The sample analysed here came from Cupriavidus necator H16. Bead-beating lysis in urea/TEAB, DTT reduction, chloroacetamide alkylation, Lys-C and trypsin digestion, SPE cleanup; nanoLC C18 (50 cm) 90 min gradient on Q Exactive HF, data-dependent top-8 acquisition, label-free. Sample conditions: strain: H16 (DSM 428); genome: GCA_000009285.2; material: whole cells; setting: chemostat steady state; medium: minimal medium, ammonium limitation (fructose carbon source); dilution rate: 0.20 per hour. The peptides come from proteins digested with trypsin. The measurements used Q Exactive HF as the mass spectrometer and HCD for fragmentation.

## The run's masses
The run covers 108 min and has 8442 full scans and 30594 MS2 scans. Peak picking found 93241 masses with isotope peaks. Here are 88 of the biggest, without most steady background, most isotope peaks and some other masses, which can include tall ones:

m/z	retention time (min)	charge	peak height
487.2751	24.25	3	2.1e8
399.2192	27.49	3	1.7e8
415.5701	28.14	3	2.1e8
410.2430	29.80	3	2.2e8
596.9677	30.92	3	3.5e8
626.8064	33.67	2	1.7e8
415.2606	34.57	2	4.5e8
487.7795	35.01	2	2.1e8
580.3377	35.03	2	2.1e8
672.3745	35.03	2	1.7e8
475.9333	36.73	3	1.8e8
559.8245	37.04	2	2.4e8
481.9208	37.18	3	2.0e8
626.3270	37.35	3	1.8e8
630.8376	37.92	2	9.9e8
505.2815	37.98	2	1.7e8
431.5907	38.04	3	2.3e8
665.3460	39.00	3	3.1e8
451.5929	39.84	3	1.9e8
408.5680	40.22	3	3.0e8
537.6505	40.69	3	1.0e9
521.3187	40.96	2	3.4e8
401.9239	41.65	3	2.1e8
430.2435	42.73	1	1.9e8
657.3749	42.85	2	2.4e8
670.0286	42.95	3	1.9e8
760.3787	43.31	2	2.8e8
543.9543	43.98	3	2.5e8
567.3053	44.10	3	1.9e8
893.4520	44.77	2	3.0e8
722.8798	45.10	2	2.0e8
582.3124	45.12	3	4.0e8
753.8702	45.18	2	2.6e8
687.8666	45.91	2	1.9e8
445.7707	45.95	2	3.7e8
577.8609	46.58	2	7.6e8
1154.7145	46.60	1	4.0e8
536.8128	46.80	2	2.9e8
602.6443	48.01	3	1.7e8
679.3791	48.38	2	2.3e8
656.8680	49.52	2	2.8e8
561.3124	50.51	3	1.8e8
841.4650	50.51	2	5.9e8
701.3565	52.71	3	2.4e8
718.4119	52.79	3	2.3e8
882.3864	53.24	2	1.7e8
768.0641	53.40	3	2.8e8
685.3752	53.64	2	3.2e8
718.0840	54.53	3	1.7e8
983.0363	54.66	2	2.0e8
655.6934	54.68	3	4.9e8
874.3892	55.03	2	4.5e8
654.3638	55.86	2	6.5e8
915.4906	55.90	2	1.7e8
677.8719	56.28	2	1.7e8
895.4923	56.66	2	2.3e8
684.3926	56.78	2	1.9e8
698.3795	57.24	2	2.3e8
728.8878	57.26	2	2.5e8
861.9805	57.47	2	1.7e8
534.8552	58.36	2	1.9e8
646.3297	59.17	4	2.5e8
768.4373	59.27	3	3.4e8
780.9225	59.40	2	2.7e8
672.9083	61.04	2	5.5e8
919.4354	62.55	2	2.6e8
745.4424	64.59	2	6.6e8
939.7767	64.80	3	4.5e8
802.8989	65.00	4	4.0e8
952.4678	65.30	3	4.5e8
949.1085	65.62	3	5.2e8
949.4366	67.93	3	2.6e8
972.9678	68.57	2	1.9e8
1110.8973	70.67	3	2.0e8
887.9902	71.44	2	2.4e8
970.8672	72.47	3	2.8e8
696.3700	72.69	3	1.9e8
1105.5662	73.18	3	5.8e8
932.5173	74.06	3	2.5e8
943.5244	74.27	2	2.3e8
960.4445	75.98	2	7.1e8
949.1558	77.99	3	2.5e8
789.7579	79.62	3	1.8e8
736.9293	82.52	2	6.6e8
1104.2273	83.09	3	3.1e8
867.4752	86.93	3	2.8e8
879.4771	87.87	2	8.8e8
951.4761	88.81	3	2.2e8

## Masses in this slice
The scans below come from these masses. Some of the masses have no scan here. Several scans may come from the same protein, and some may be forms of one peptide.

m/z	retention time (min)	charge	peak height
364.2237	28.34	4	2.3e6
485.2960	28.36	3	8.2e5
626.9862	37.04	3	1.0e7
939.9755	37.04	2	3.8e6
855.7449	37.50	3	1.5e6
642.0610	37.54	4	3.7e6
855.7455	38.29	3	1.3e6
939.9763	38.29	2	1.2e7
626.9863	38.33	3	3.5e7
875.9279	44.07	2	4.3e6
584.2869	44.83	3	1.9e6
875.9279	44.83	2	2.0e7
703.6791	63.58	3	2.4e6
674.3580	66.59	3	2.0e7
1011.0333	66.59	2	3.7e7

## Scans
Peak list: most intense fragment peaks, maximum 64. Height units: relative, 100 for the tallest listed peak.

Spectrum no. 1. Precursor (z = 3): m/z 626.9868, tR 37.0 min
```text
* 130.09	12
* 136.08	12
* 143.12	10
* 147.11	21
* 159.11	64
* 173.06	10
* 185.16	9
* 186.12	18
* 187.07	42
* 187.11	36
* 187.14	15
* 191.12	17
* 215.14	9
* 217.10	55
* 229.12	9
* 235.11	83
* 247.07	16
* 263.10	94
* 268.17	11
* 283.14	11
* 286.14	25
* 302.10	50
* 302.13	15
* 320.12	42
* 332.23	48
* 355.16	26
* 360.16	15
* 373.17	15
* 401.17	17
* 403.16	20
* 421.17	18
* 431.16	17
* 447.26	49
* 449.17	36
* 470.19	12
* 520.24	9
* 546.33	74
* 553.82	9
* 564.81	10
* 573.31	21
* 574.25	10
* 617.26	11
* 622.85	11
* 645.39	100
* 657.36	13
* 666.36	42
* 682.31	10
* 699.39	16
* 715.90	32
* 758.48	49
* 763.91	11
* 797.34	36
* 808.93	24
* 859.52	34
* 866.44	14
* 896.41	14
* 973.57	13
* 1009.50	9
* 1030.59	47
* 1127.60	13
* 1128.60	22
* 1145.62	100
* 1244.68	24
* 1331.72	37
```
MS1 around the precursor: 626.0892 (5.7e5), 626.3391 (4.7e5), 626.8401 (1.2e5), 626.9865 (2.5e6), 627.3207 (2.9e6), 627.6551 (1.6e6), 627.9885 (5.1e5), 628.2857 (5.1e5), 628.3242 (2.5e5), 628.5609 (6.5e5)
Fragment annotation:
ion	m/z
y11	1145.62
y6	645.39
b2	263.10
a2	235.11
y5	546.33
internal VS-CO	159.11
internal DGE	302.10
y7	758.48
y4	447.26
y3	332.23
y10	1030.59
b3	320.12
y13^2+	666.36
internal GE	187.07
y13	1331.72
internal VS	187.11
b4	449.17
y8	859.52
y14^2+	715.90
internal GEV	286.14
y12	1244.68
y16^2+	808.93
y11-NH3	1128.60
y11^2+	573.31
y1	147.11
a4	421.17
internal GK	186.12
b4-H2O	431.16
internal DGEV	401.17
internal GEVS	373.17
internal SVD	302.13
internal TL-CO	187.14
y17^2+	866.44
y13-H2O^2+	657.36
y9	973.57
y11-H2O	1127.60
y1-NH3	130.09
b6-H2O	617.26
y12^2+	622.85
internal DG	173.06
internal EV	229.12
internal TL	215.14
Call: FDGEVSVDGNTLVVN[Deamidated]GKK
Confidence: almost certain
Competing matches: none found
Protein: Glyceraldehyde-3-phosphate dehydrogenase (gapA, Q0K700)

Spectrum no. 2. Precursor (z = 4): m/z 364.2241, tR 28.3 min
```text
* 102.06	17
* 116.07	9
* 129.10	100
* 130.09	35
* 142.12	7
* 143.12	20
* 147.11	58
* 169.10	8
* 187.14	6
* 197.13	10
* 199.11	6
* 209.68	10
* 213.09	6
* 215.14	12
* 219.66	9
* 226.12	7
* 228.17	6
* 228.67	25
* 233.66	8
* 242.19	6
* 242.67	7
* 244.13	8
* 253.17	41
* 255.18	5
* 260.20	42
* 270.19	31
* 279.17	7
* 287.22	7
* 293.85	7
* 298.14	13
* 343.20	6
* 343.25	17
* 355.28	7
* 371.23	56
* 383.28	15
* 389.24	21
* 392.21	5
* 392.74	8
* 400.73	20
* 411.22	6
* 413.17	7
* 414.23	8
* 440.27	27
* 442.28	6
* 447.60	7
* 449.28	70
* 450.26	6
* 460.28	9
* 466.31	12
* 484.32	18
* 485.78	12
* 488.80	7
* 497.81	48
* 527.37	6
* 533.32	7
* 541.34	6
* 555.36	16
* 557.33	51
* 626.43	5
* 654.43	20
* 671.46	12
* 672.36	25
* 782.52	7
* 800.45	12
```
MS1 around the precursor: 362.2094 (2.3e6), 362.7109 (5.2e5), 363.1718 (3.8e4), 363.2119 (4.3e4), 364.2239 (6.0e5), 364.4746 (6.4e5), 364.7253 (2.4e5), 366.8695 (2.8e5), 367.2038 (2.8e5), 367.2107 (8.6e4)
Fragment annotation:
ion	m/z
y1-H2O	129.10
b8^2+	449.28
y1	147.11
y3-H2O	371.23
y5	557.33
b9^2+	497.81
y2	260.20
b2-NH3	253.17
y1-NH3	130.09
b2	270.19
b8-H2O^2+	440.27
y6	672.36
y3	389.24
y7^2+	400.73
b6	654.43
b4	484.32
immonium E	102.06
b5	555.36
b3	383.28
internal PAE	298.14
y7	800.45
b4-H2O	466.31
y9^2+	485.78
internal LT	215.14
internal LT-H2O	197.13
y4	460.28
internal AVKD	414.23
b4-H2O^2+	233.66
internal PA	169.10
internal KD	244.13
y5^2+	279.17
b10^2+	533.32
b7	782.52
y12^3+	447.60
b9-H2O^2+	488.80
b4^2+	242.67
a3	355.28
internal DPAE	413.17
internal VKD	343.20
y8^2+	450.26
internal LT-CO	187.14
internal PAEL	411.22
y2-H2O	242.19
internal VK	228.17
internal DP	213.09
internal RLTA	442.28
a5	527.37
a6	626.43
y7-NH3^2+	392.21
Call: IRLTAVKDPAELK
Confidence: almost certain
Competing matches: none found
Protein: Glyceraldehyde-3-phosphate dehydrogenase (gapA, Q0K700)

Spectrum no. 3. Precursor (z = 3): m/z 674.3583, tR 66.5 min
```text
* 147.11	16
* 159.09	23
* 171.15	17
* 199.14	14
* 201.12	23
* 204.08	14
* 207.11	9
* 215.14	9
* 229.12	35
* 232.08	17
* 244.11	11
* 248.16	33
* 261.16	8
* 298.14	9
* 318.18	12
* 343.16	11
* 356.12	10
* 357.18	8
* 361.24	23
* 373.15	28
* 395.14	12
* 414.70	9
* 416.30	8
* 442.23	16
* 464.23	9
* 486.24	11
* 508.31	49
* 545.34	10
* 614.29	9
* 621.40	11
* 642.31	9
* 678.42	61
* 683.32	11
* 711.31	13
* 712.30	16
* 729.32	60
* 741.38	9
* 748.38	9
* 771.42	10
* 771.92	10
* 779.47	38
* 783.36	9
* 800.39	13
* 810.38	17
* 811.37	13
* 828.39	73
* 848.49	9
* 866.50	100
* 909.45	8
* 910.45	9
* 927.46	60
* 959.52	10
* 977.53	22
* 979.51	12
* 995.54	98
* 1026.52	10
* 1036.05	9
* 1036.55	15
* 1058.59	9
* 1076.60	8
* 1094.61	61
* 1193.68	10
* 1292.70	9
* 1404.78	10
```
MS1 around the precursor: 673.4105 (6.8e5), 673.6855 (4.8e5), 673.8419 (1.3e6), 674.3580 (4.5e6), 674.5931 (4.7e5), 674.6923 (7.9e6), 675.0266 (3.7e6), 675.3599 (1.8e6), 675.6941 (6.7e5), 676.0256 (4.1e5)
Fragment annotation:
ion	m/z
y8	866.50
y9	995.54
b8	828.39
y10	1094.61
y6	678.42
b7	729.32
b9	927.46
y4	508.31
y7	779.47
internal VE	229.12
y2	248.16
b3	373.15
immonium W	159.09
y3	361.24
internal VE-CO	201.12
y9-H2O	977.53
internal VV-CO	171.15
b8-H2O	810.38
y1	147.11
internal VV	199.14
a8	800.39
b7-H2O	711.31
internal GIF	318.18
internal GADV	343.16
y5	621.40
b4	486.24
b2	244.11
y11	1193.68
b10	1026.52
b6	614.29
b9-H2O isotope	910.45
y8-H2O	848.49
internal LT	215.14
y10-H2O	1076.60
b9-H2O	909.45
internal GEIG	357.18
internal IF	261.16
Call: WGEIGADVVVESTGIFLTK
Confidence: almost certain
Competing matches: none found
Protein: Glyceraldehyde-3-phosphate dehydrogenase (gapA, Q0K700)

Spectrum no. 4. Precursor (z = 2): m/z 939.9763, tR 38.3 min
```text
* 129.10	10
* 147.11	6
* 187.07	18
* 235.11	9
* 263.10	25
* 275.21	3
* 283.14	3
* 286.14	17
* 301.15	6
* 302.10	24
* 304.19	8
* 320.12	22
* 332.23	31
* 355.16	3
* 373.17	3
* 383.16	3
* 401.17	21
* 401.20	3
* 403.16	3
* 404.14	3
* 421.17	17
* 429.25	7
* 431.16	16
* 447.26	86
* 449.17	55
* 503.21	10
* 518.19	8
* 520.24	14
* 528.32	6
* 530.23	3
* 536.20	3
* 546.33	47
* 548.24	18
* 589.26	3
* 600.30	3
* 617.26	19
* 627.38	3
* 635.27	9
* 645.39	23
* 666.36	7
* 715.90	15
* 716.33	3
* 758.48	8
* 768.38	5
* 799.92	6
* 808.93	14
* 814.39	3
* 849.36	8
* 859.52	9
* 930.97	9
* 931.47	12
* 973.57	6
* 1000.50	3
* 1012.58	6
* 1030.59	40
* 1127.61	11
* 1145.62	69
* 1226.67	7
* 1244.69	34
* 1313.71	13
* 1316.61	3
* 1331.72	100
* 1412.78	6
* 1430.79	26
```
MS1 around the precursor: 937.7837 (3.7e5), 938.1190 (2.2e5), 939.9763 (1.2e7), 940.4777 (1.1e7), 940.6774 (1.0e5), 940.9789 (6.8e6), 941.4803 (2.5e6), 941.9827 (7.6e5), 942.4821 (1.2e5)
The same neutral mass as scan 1, at another charge. Shared peaks include that scan's y9, y10, y11, y12, y13, y13^2+, y14^2+ and y16^2+.
Fragment annotation:
ion	m/z
y13	1331.72
y4	447.26
y11	1145.62
b4	449.17
y5	546.33
y10	1030.59
y12	1244.69
y3	332.23
y14	1430.79
b2	263.10
internal DGE	302.10
y6	645.39
b3	320.12
internal DGEV	401.17
b6-H2O	617.26
b5	548.24
internal GE	187.07
internal GEV	286.14
a4	421.17
b4-H2O	431.16
y14^2+	715.90
a5	520.24
y16^2+	808.93
y13-H2O	1313.71
prec-NH3^2+	931.47
y11-H2O	1127.61
y1-H2O	129.10
prec-H2O^2+	930.97
a2	235.11
b6	635.27
y8	859.52
y7	758.48
b8	849.36
y4-H2O	429.25
y12-H2O	1226.67
y13^2+	666.36
internal N[Deamidated]GK	301.15
y16-H2O^2+	799.92
y10-H2O	1012.58
y9	973.57
y1	147.11
y14-H2O	1412.78
b7-H2O	716.33
internal GEVS	373.17
y2	275.21
b5-H2O	530.23
b13-NH3	1316.61
Call: FDGEVSVDGNTLVVN[Deamidated]GKK
Confidence: almost certain
Competing matches: none found
Protein: Glyceraldehyde-3-phosphate dehydrogenase (gapA, Q0K700)

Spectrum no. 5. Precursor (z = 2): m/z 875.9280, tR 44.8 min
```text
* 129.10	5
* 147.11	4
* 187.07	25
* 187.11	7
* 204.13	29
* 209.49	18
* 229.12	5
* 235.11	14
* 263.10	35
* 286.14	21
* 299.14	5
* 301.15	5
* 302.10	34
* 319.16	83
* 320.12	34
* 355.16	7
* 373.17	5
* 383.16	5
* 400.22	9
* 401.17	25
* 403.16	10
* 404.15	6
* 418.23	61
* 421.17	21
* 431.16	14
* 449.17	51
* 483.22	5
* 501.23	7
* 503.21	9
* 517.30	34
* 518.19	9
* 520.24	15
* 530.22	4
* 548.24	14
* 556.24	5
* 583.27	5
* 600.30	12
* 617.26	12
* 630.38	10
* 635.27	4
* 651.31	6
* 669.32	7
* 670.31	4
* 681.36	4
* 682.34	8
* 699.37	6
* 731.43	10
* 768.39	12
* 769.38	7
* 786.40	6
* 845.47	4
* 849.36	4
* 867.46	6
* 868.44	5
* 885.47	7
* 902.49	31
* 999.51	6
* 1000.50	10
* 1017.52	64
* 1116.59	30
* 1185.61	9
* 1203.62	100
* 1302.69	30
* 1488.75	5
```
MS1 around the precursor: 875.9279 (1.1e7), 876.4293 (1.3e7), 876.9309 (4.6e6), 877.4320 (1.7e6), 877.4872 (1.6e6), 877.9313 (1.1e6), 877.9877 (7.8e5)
Compared with scan 4, the neutral mass is about 128.10 Da lighter. The peaks in common include that scan's b2, b3, b4, b5, b6, b8 and y1. Moved by the same mass: that scan's y3 to 204.13 (y2 here), y4 to 319.16 (y3 here), y5 to 418.23 (y4 here), y6 to 517.30 (y5 here), y7 to 630.38 (y6 here).
Fragment annotation:
ion	m/z
y12	1203.62
y3	319.16
y10	1017.52
y4	418.23
b4	449.17
b2	263.10
b3	320.12
y5	517.30
internal DGE	302.10
y9	902.49
y11	1116.59
y13	1302.69
y2	204.13
internal DGEV	401.17
internal GE	187.07
a4	421.17
internal GEV	286.14
a5	520.24
a2	235.11
b4-H2O	431.16
b5	548.24
b6-H2O	617.26
y6	630.38
y10-NH3	1000.50
y7	731.43
y12-H2O	1185.61
y4-H2O	400.22
y2-NH3	187.11
y9-NH3	885.47
y10-H2O	999.51
y1-H2O	129.10
internal EV	229.12
y3-H2O	301.15
internal GEVS	373.17
y15	1488.75
b5-H2O	530.22
y1	147.11
y8	845.47
b6	635.27
b8	849.36
Call: FDGEVSVDGNTLVVN[Deamidated]GK
Confidence: almost certain
Competing matches: none found
Protein: Glyceraldehyde-3-phosphate dehydrogenase (gapA, Q0K700)

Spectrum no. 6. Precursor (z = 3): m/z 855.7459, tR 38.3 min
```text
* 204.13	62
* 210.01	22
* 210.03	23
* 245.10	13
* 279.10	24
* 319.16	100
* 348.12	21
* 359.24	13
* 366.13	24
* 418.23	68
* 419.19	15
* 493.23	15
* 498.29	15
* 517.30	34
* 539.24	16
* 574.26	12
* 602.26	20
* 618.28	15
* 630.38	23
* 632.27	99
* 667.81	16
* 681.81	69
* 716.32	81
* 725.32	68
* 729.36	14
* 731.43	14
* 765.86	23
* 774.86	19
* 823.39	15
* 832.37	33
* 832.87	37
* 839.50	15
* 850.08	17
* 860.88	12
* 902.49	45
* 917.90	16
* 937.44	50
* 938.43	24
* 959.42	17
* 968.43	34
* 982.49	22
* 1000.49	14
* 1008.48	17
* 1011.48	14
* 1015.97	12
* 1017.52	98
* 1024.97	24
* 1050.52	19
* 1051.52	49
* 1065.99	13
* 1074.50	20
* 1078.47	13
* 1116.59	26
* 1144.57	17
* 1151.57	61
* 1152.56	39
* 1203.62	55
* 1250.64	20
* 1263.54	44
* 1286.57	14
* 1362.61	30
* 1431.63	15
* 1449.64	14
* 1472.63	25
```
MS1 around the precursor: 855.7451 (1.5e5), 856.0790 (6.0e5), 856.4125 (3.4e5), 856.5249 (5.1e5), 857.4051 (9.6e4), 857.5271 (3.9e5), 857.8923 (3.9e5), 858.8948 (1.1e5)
Relative to scan 5, this peptide measures about 814.37 Da heavier. The peaks in common include that scan's y4, y5, y6, y7, y9, y10, y11 and y12. Moved by the same mass: scan 5's b4 to 1263.54 (b11 here), b5 to 1362.61 (b12 here), b6 to 1449.64 (b13 here).
Fragment annotation:
ion	m/z
y3	319.16
b11^2+	632.27
y10	1017.52
b13-H2O^2+	716.32
b12^2+	681.81
y4	418.23
b13^2+	725.32
y2	204.13
y12	1203.62
y9	902.49
b11	1263.54
b15^2+ isotope	832.87
y5	517.30
b18^2+	968.43
b15^2+	832.37
b12	1362.61
y11	1116.59
b2	279.10
b3	366.13
b19^2+	1024.97
b14-H2O^2+	765.86
y6	630.38
y19^2+	982.49
b3-H2O	348.12
b5	602.26
b20^2+	1074.50
b14^2+	774.86
b18-H2O^2+	959.42
prec-NH3^3+	850.08
b9^2+	539.24
b17^2+	917.90
b13-H2O	1431.63
y7	731.43
b13	1449.64
y10-NH3	1000.49
b20-NH3^2+	1065.99
a5	574.26
b19-H2O^2+	1015.97
b16^2+	860.88
Call: YDSVHGRFDGEVSVDGNTLVVN[Deamidated]GK
Confidence: almost certain
Competing matches: none found
Protein: Glyceraldehyde-3-phosphate dehydrogenase (gapA, Q0K700)

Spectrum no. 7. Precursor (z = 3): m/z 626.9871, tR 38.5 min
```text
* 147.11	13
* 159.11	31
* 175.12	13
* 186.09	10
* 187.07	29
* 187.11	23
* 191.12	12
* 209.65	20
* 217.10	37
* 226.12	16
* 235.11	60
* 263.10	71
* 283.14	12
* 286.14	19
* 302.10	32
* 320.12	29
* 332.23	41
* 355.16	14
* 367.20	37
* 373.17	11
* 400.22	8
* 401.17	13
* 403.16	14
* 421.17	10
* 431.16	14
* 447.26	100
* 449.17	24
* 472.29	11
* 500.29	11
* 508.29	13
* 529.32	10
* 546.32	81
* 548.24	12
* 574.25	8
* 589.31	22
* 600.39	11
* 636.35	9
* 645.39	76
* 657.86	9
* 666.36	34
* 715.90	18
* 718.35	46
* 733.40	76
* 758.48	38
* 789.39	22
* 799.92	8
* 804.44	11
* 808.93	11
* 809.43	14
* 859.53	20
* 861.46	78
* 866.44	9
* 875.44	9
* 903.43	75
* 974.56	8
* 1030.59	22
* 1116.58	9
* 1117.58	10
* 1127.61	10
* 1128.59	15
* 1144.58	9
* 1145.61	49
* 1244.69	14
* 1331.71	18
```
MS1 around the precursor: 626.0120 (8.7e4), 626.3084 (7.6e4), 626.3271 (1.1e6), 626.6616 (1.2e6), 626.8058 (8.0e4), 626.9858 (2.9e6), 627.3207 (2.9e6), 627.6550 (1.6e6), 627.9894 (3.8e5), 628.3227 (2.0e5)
Same precursor as scan 1, but 2 min later. Shared peaks include scan 1's y10, y11, y12, y13, y13^2+, y14^2+, y16^2+ and y17^2+.
Fragment annotation:
ion	m/z
y4	447.26
y5	546.32
y6	645.39
b2	263.10
a2	235.11
y11	1145.61
y3	332.23
y7	758.48
y13^2+	666.36
internal DGE	302.10
internal VS-CO	159.11
internal GE	187.07
b3	320.12
b4	449.17
internal VS	187.11
y10	1030.59
y8	859.53
internal GEV	286.14
y13	1331.71
y14^2+	715.90
y11-NH3	1128.59
b4-H2O	431.16
y16^2+ isotope	809.43
y12	1244.69
y1	147.11
internal DGEV	401.17
b5	548.24
internal GEVS	373.17
y16^2+	808.93
a4	421.17
y11-H2O	1127.61
y17^2+	866.44
internal VN[Deamidated]GK	400.22
y16-H2O^2+	799.92
Call: FDGEVSVDGNTLVVN[Deamidated]GKK
Confidence: almost certain
Competing matches: none found
Protein: Glyceraldehyde-3-phosphate dehydrogenase (gapA, Q0K700)

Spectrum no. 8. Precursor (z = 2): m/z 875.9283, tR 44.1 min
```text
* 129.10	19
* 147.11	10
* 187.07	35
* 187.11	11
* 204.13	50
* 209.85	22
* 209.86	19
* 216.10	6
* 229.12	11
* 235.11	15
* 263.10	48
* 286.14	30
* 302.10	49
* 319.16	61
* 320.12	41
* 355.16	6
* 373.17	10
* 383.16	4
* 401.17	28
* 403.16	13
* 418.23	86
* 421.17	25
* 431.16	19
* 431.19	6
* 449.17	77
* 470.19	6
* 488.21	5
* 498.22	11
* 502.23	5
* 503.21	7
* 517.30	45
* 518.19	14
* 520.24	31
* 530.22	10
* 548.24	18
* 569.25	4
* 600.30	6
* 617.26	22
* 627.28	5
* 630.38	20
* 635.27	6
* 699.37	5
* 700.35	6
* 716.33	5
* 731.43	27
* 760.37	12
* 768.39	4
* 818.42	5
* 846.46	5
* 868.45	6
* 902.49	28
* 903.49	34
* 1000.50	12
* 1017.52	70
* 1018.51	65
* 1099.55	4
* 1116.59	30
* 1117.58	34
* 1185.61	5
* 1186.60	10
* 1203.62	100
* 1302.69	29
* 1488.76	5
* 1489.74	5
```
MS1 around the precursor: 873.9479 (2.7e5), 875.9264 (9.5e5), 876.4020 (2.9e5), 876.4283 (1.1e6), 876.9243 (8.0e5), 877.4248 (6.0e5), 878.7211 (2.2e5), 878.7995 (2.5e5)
The same precursor as scan 5. The peaks in common include that scan's y6, y7, y9, y10, y11, y12, y13 and y15.
Fragment annotation:
ion	m/z
y12	1203.62
y4	418.23
b4	449.17
y10	1017.52
y3	319.16
y2	204.13
internal DGE	302.10
b2	263.10
y5	517.30
b3	320.12
internal GE	187.07
a5	520.24
y11	1116.59
internal GEV	286.14
y13	1302.69
y9	902.49
internal DGEV	401.17
y7	731.43
a4	421.17
b6-H2O	617.26
y6	630.38
b4-H2O	431.16
y1-H2O	129.10
b5	548.24
a2	235.11
y10-NH3	1000.50
y2-NH3	187.11
internal EV	229.12
y12-NH3	1186.60
b5-H2O	530.22
internal GEVS	373.17
y1	147.11
b6	635.27
internal NT	216.10
y12-H2O	1185.61
b7-H2O	716.33
y15	1488.76
Call: FDGEVSVDGNTLVVN[Deamidated]GK
Confidence: almost certain
Competing matches: none found
Protein: Glyceraldehyde-3-phosphate dehydrogenase (gapA, Q0K700)

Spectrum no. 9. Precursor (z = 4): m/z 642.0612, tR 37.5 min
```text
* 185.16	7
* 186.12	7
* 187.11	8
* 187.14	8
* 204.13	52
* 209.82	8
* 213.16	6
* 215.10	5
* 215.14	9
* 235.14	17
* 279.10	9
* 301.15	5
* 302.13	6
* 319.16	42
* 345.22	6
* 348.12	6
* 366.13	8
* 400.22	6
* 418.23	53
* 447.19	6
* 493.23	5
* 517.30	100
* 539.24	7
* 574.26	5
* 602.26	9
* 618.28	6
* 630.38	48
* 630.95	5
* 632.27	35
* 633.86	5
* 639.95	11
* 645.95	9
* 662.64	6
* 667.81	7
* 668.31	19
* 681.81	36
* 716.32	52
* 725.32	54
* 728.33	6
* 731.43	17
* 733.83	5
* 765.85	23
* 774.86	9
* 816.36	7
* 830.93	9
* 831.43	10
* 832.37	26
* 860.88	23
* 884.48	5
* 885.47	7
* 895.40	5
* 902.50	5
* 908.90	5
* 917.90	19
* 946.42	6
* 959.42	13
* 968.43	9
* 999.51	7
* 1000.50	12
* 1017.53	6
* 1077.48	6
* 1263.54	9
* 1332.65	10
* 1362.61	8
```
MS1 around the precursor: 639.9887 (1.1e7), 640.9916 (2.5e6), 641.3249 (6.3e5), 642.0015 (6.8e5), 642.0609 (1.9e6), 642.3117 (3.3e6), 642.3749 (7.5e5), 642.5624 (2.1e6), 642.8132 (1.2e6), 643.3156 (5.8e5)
The same neutral mass as scan 6, in a different charge state. Shared peaks include scan 6's y2, y3, y4, y5, y6, y7, y9 and y10.
Fragment annotation:
ion	m/z
y5	517.30
b13^2+	725.32
y4	418.23
y2	204.13
b13-H2O^2+	716.32
y6	630.38
y3	319.16
b12^2+	681.81
b11^2+	632.27
b15^2+	832.37
b16^2+	860.88
b14-H2O^2+	765.85
b17^2+	917.90
y7	731.43
b18-H2O^2+	959.42
y10-NH3	1000.50
internal TL	215.14
b11	1263.54
b5	602.26
b2	279.10
b18^3+	645.95
b14^2+	774.86
b18^2+	968.43
b3	366.13
internal TL-CO	187.14
y2-NH3	187.11
b12	1362.61
b9^2+	539.24
y9-NH3	885.47
y10-H2O	999.51
y2-H2O	186.12
internal LV-CO	185.16
y10	1017.53
b9	1077.48
b3-H2O	348.12
y3-NH3	302.13
y4-H2O	400.22
internal LV	213.16
b4-H2O	447.19
b16^3+	574.26
internal VD	215.10
y9	902.50
y9-H2O	884.48
y3-H2O	301.15
b17-H2O^2+	908.90
Call: YDSVHGRFDGEVSVDGNTLVVN[Deamidated]GK
Confidence: almost certain
Competing matches: none found
Protein: Glyceraldehyde-3-phosphate dehydrogenase (gapA, Q0K700)

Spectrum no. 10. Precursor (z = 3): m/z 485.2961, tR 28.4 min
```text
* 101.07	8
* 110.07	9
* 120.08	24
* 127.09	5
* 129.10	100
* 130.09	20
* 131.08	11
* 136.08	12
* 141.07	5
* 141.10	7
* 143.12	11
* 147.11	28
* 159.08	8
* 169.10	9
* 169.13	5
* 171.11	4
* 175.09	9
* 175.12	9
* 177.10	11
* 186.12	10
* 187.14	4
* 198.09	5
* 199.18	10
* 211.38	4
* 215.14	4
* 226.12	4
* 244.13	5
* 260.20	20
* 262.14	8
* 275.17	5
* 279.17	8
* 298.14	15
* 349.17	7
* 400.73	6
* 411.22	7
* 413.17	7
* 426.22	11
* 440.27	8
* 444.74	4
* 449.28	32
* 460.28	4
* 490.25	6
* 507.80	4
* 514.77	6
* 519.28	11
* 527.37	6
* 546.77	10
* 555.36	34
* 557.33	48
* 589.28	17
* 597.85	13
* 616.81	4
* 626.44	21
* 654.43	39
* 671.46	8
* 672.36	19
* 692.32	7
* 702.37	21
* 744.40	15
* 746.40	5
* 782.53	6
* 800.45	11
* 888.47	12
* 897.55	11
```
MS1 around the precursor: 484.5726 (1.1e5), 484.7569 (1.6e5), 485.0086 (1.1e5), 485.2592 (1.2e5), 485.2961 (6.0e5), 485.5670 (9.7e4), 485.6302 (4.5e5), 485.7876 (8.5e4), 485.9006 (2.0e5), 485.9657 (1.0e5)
Same neutral mass as scan 2, in a different charge state and at about the same time. Recurring here: that scan's y1, y2, y4, y5, y5^2+, y6, y7 and y7^2+.
Fragment annotation:
ion	m/z
y1-H2O	129.10
y5	557.33
b6	654.43
b5	555.36
b8^2+	449.28
y1	147.11
a6	626.44
y2	260.20
y1-NH3	130.09
y6	672.36
internal PAE	298.14
b11^2+	597.85
y7	800.45
b8	897.55
y5^2+	279.17
b8-H2O^2+	440.27
internal DPAE	413.17
internal PAEL	411.22
y7^2+	400.73
a5	527.37
b7	782.53
b2-NH3^2+	127.09
y4	460.28
Call: IRLTAVKDPAELK
Confidence: almost certain
Competing matches: none found
Protein: Glyceraldehyde-3-phosphate dehydrogenase (gapA, Q0K700)

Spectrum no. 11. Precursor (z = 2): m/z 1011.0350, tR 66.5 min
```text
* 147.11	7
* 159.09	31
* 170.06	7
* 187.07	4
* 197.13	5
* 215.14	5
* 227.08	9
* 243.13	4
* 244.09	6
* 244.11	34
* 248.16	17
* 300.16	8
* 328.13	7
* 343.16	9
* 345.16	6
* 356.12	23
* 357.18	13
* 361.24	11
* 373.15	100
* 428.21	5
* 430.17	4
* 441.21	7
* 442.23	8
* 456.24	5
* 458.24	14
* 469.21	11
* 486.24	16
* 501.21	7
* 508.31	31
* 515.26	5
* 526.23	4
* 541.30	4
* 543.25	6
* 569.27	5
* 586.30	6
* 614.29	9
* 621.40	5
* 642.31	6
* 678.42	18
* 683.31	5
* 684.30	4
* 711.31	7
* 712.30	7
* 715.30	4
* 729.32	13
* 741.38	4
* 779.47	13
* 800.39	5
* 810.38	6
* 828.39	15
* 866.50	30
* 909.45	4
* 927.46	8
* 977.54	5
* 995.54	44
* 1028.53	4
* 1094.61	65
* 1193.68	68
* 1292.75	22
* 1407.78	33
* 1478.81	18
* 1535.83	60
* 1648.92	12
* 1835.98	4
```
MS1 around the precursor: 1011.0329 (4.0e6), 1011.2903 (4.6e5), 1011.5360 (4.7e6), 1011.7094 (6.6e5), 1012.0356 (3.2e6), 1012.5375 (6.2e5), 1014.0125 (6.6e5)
The same neutral mass as scan 3, at another charge and at about the same time. Recurring here: scan 3's y4, y5, y6, y7, y8, y9, y10 and y11.
Fragment annotation:
ion	m/z
b3	373.15
y11	1193.68
y10	1094.61
y15	1535.83
y9	995.54
b2	244.11
y13	1407.78
immonium W	159.09
y4	508.31
y8	866.50
y12	1292.75
y14	1478.81
y6	678.42
y2	248.16
b4	486.24
b8	828.39
a4	458.24
y7	779.47
internal GEIG	357.18
b7	729.32
y16	1648.92
y3	361.24
internal GADV	343.16
b6	614.29
b9	927.46
internal GEI	300.16
b7-H2O	711.31
y1	147.11
internal GAD	244.09
a3	345.16
a6	586.30
b8-H2O	810.38
b5	543.25
internal LT-H2O	197.13
a8	800.39
a5	515.26
internal LT	215.14
y5	621.40
y9-H2O	977.54
internal EI	243.13
b9-H2O	909.45
internal GE	187.07
Call: WGEIGADVVVESTGIFLTK
Confidence: almost certain
Competing matches: none found
Protein: Glyceraldehyde-3-phosphate dehydrogenase (gapA, Q0K700)

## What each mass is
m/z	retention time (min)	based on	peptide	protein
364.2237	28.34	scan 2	IRLTAVKDPAELK	gapA
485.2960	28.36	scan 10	IRLTAVKDPAELK	gapA
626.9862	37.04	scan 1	FDGEVSVDGNTLVVN[Deamidated]GKK	gapA
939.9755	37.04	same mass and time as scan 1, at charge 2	FDGEVSVDGNTLVVN[Deamidated]GKK	gapA
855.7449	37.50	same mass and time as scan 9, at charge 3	YDSVHGRFDGEVSVDGNTLVVN[Deamidated]GK	gapA
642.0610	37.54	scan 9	YDSVHGRFDGEVSVDGNTLVVN[Deamidated]GK	gapA
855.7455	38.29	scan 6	YDSVHGRFDGEVSVDGNTLVVN[Deamidated]GK	gapA
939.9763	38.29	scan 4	FDGEVSVDGNTLVVN[Deamidated]GKK	gapA
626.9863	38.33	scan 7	FDGEVSVDGNTLVVN[Deamidated]GKK	gapA
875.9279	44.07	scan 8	FDGEVSVDGNTLVVN[Deamidated]GK	gapA
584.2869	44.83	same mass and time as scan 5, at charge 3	FDGEVSVDGNTLVVN[Deamidated]GK	gapA
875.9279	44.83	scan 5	FDGEVSVDGNTLVVN[Deamidated]GK	gapA
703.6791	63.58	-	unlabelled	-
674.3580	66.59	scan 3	WGEIGADVVVESTGIFLTK	gapA
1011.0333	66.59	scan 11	WGEIGADVVVESTGIFLTK	gapA

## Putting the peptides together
- Scans 1, 2, 3, 4, 5, 6, 7, 8, 9, 10 and 11: 5 peptides of Glyceraldehyde-3-phosphate dehydrogenase (gapA, Q0K700). These scans cover residues 48-104 of its 332 residues.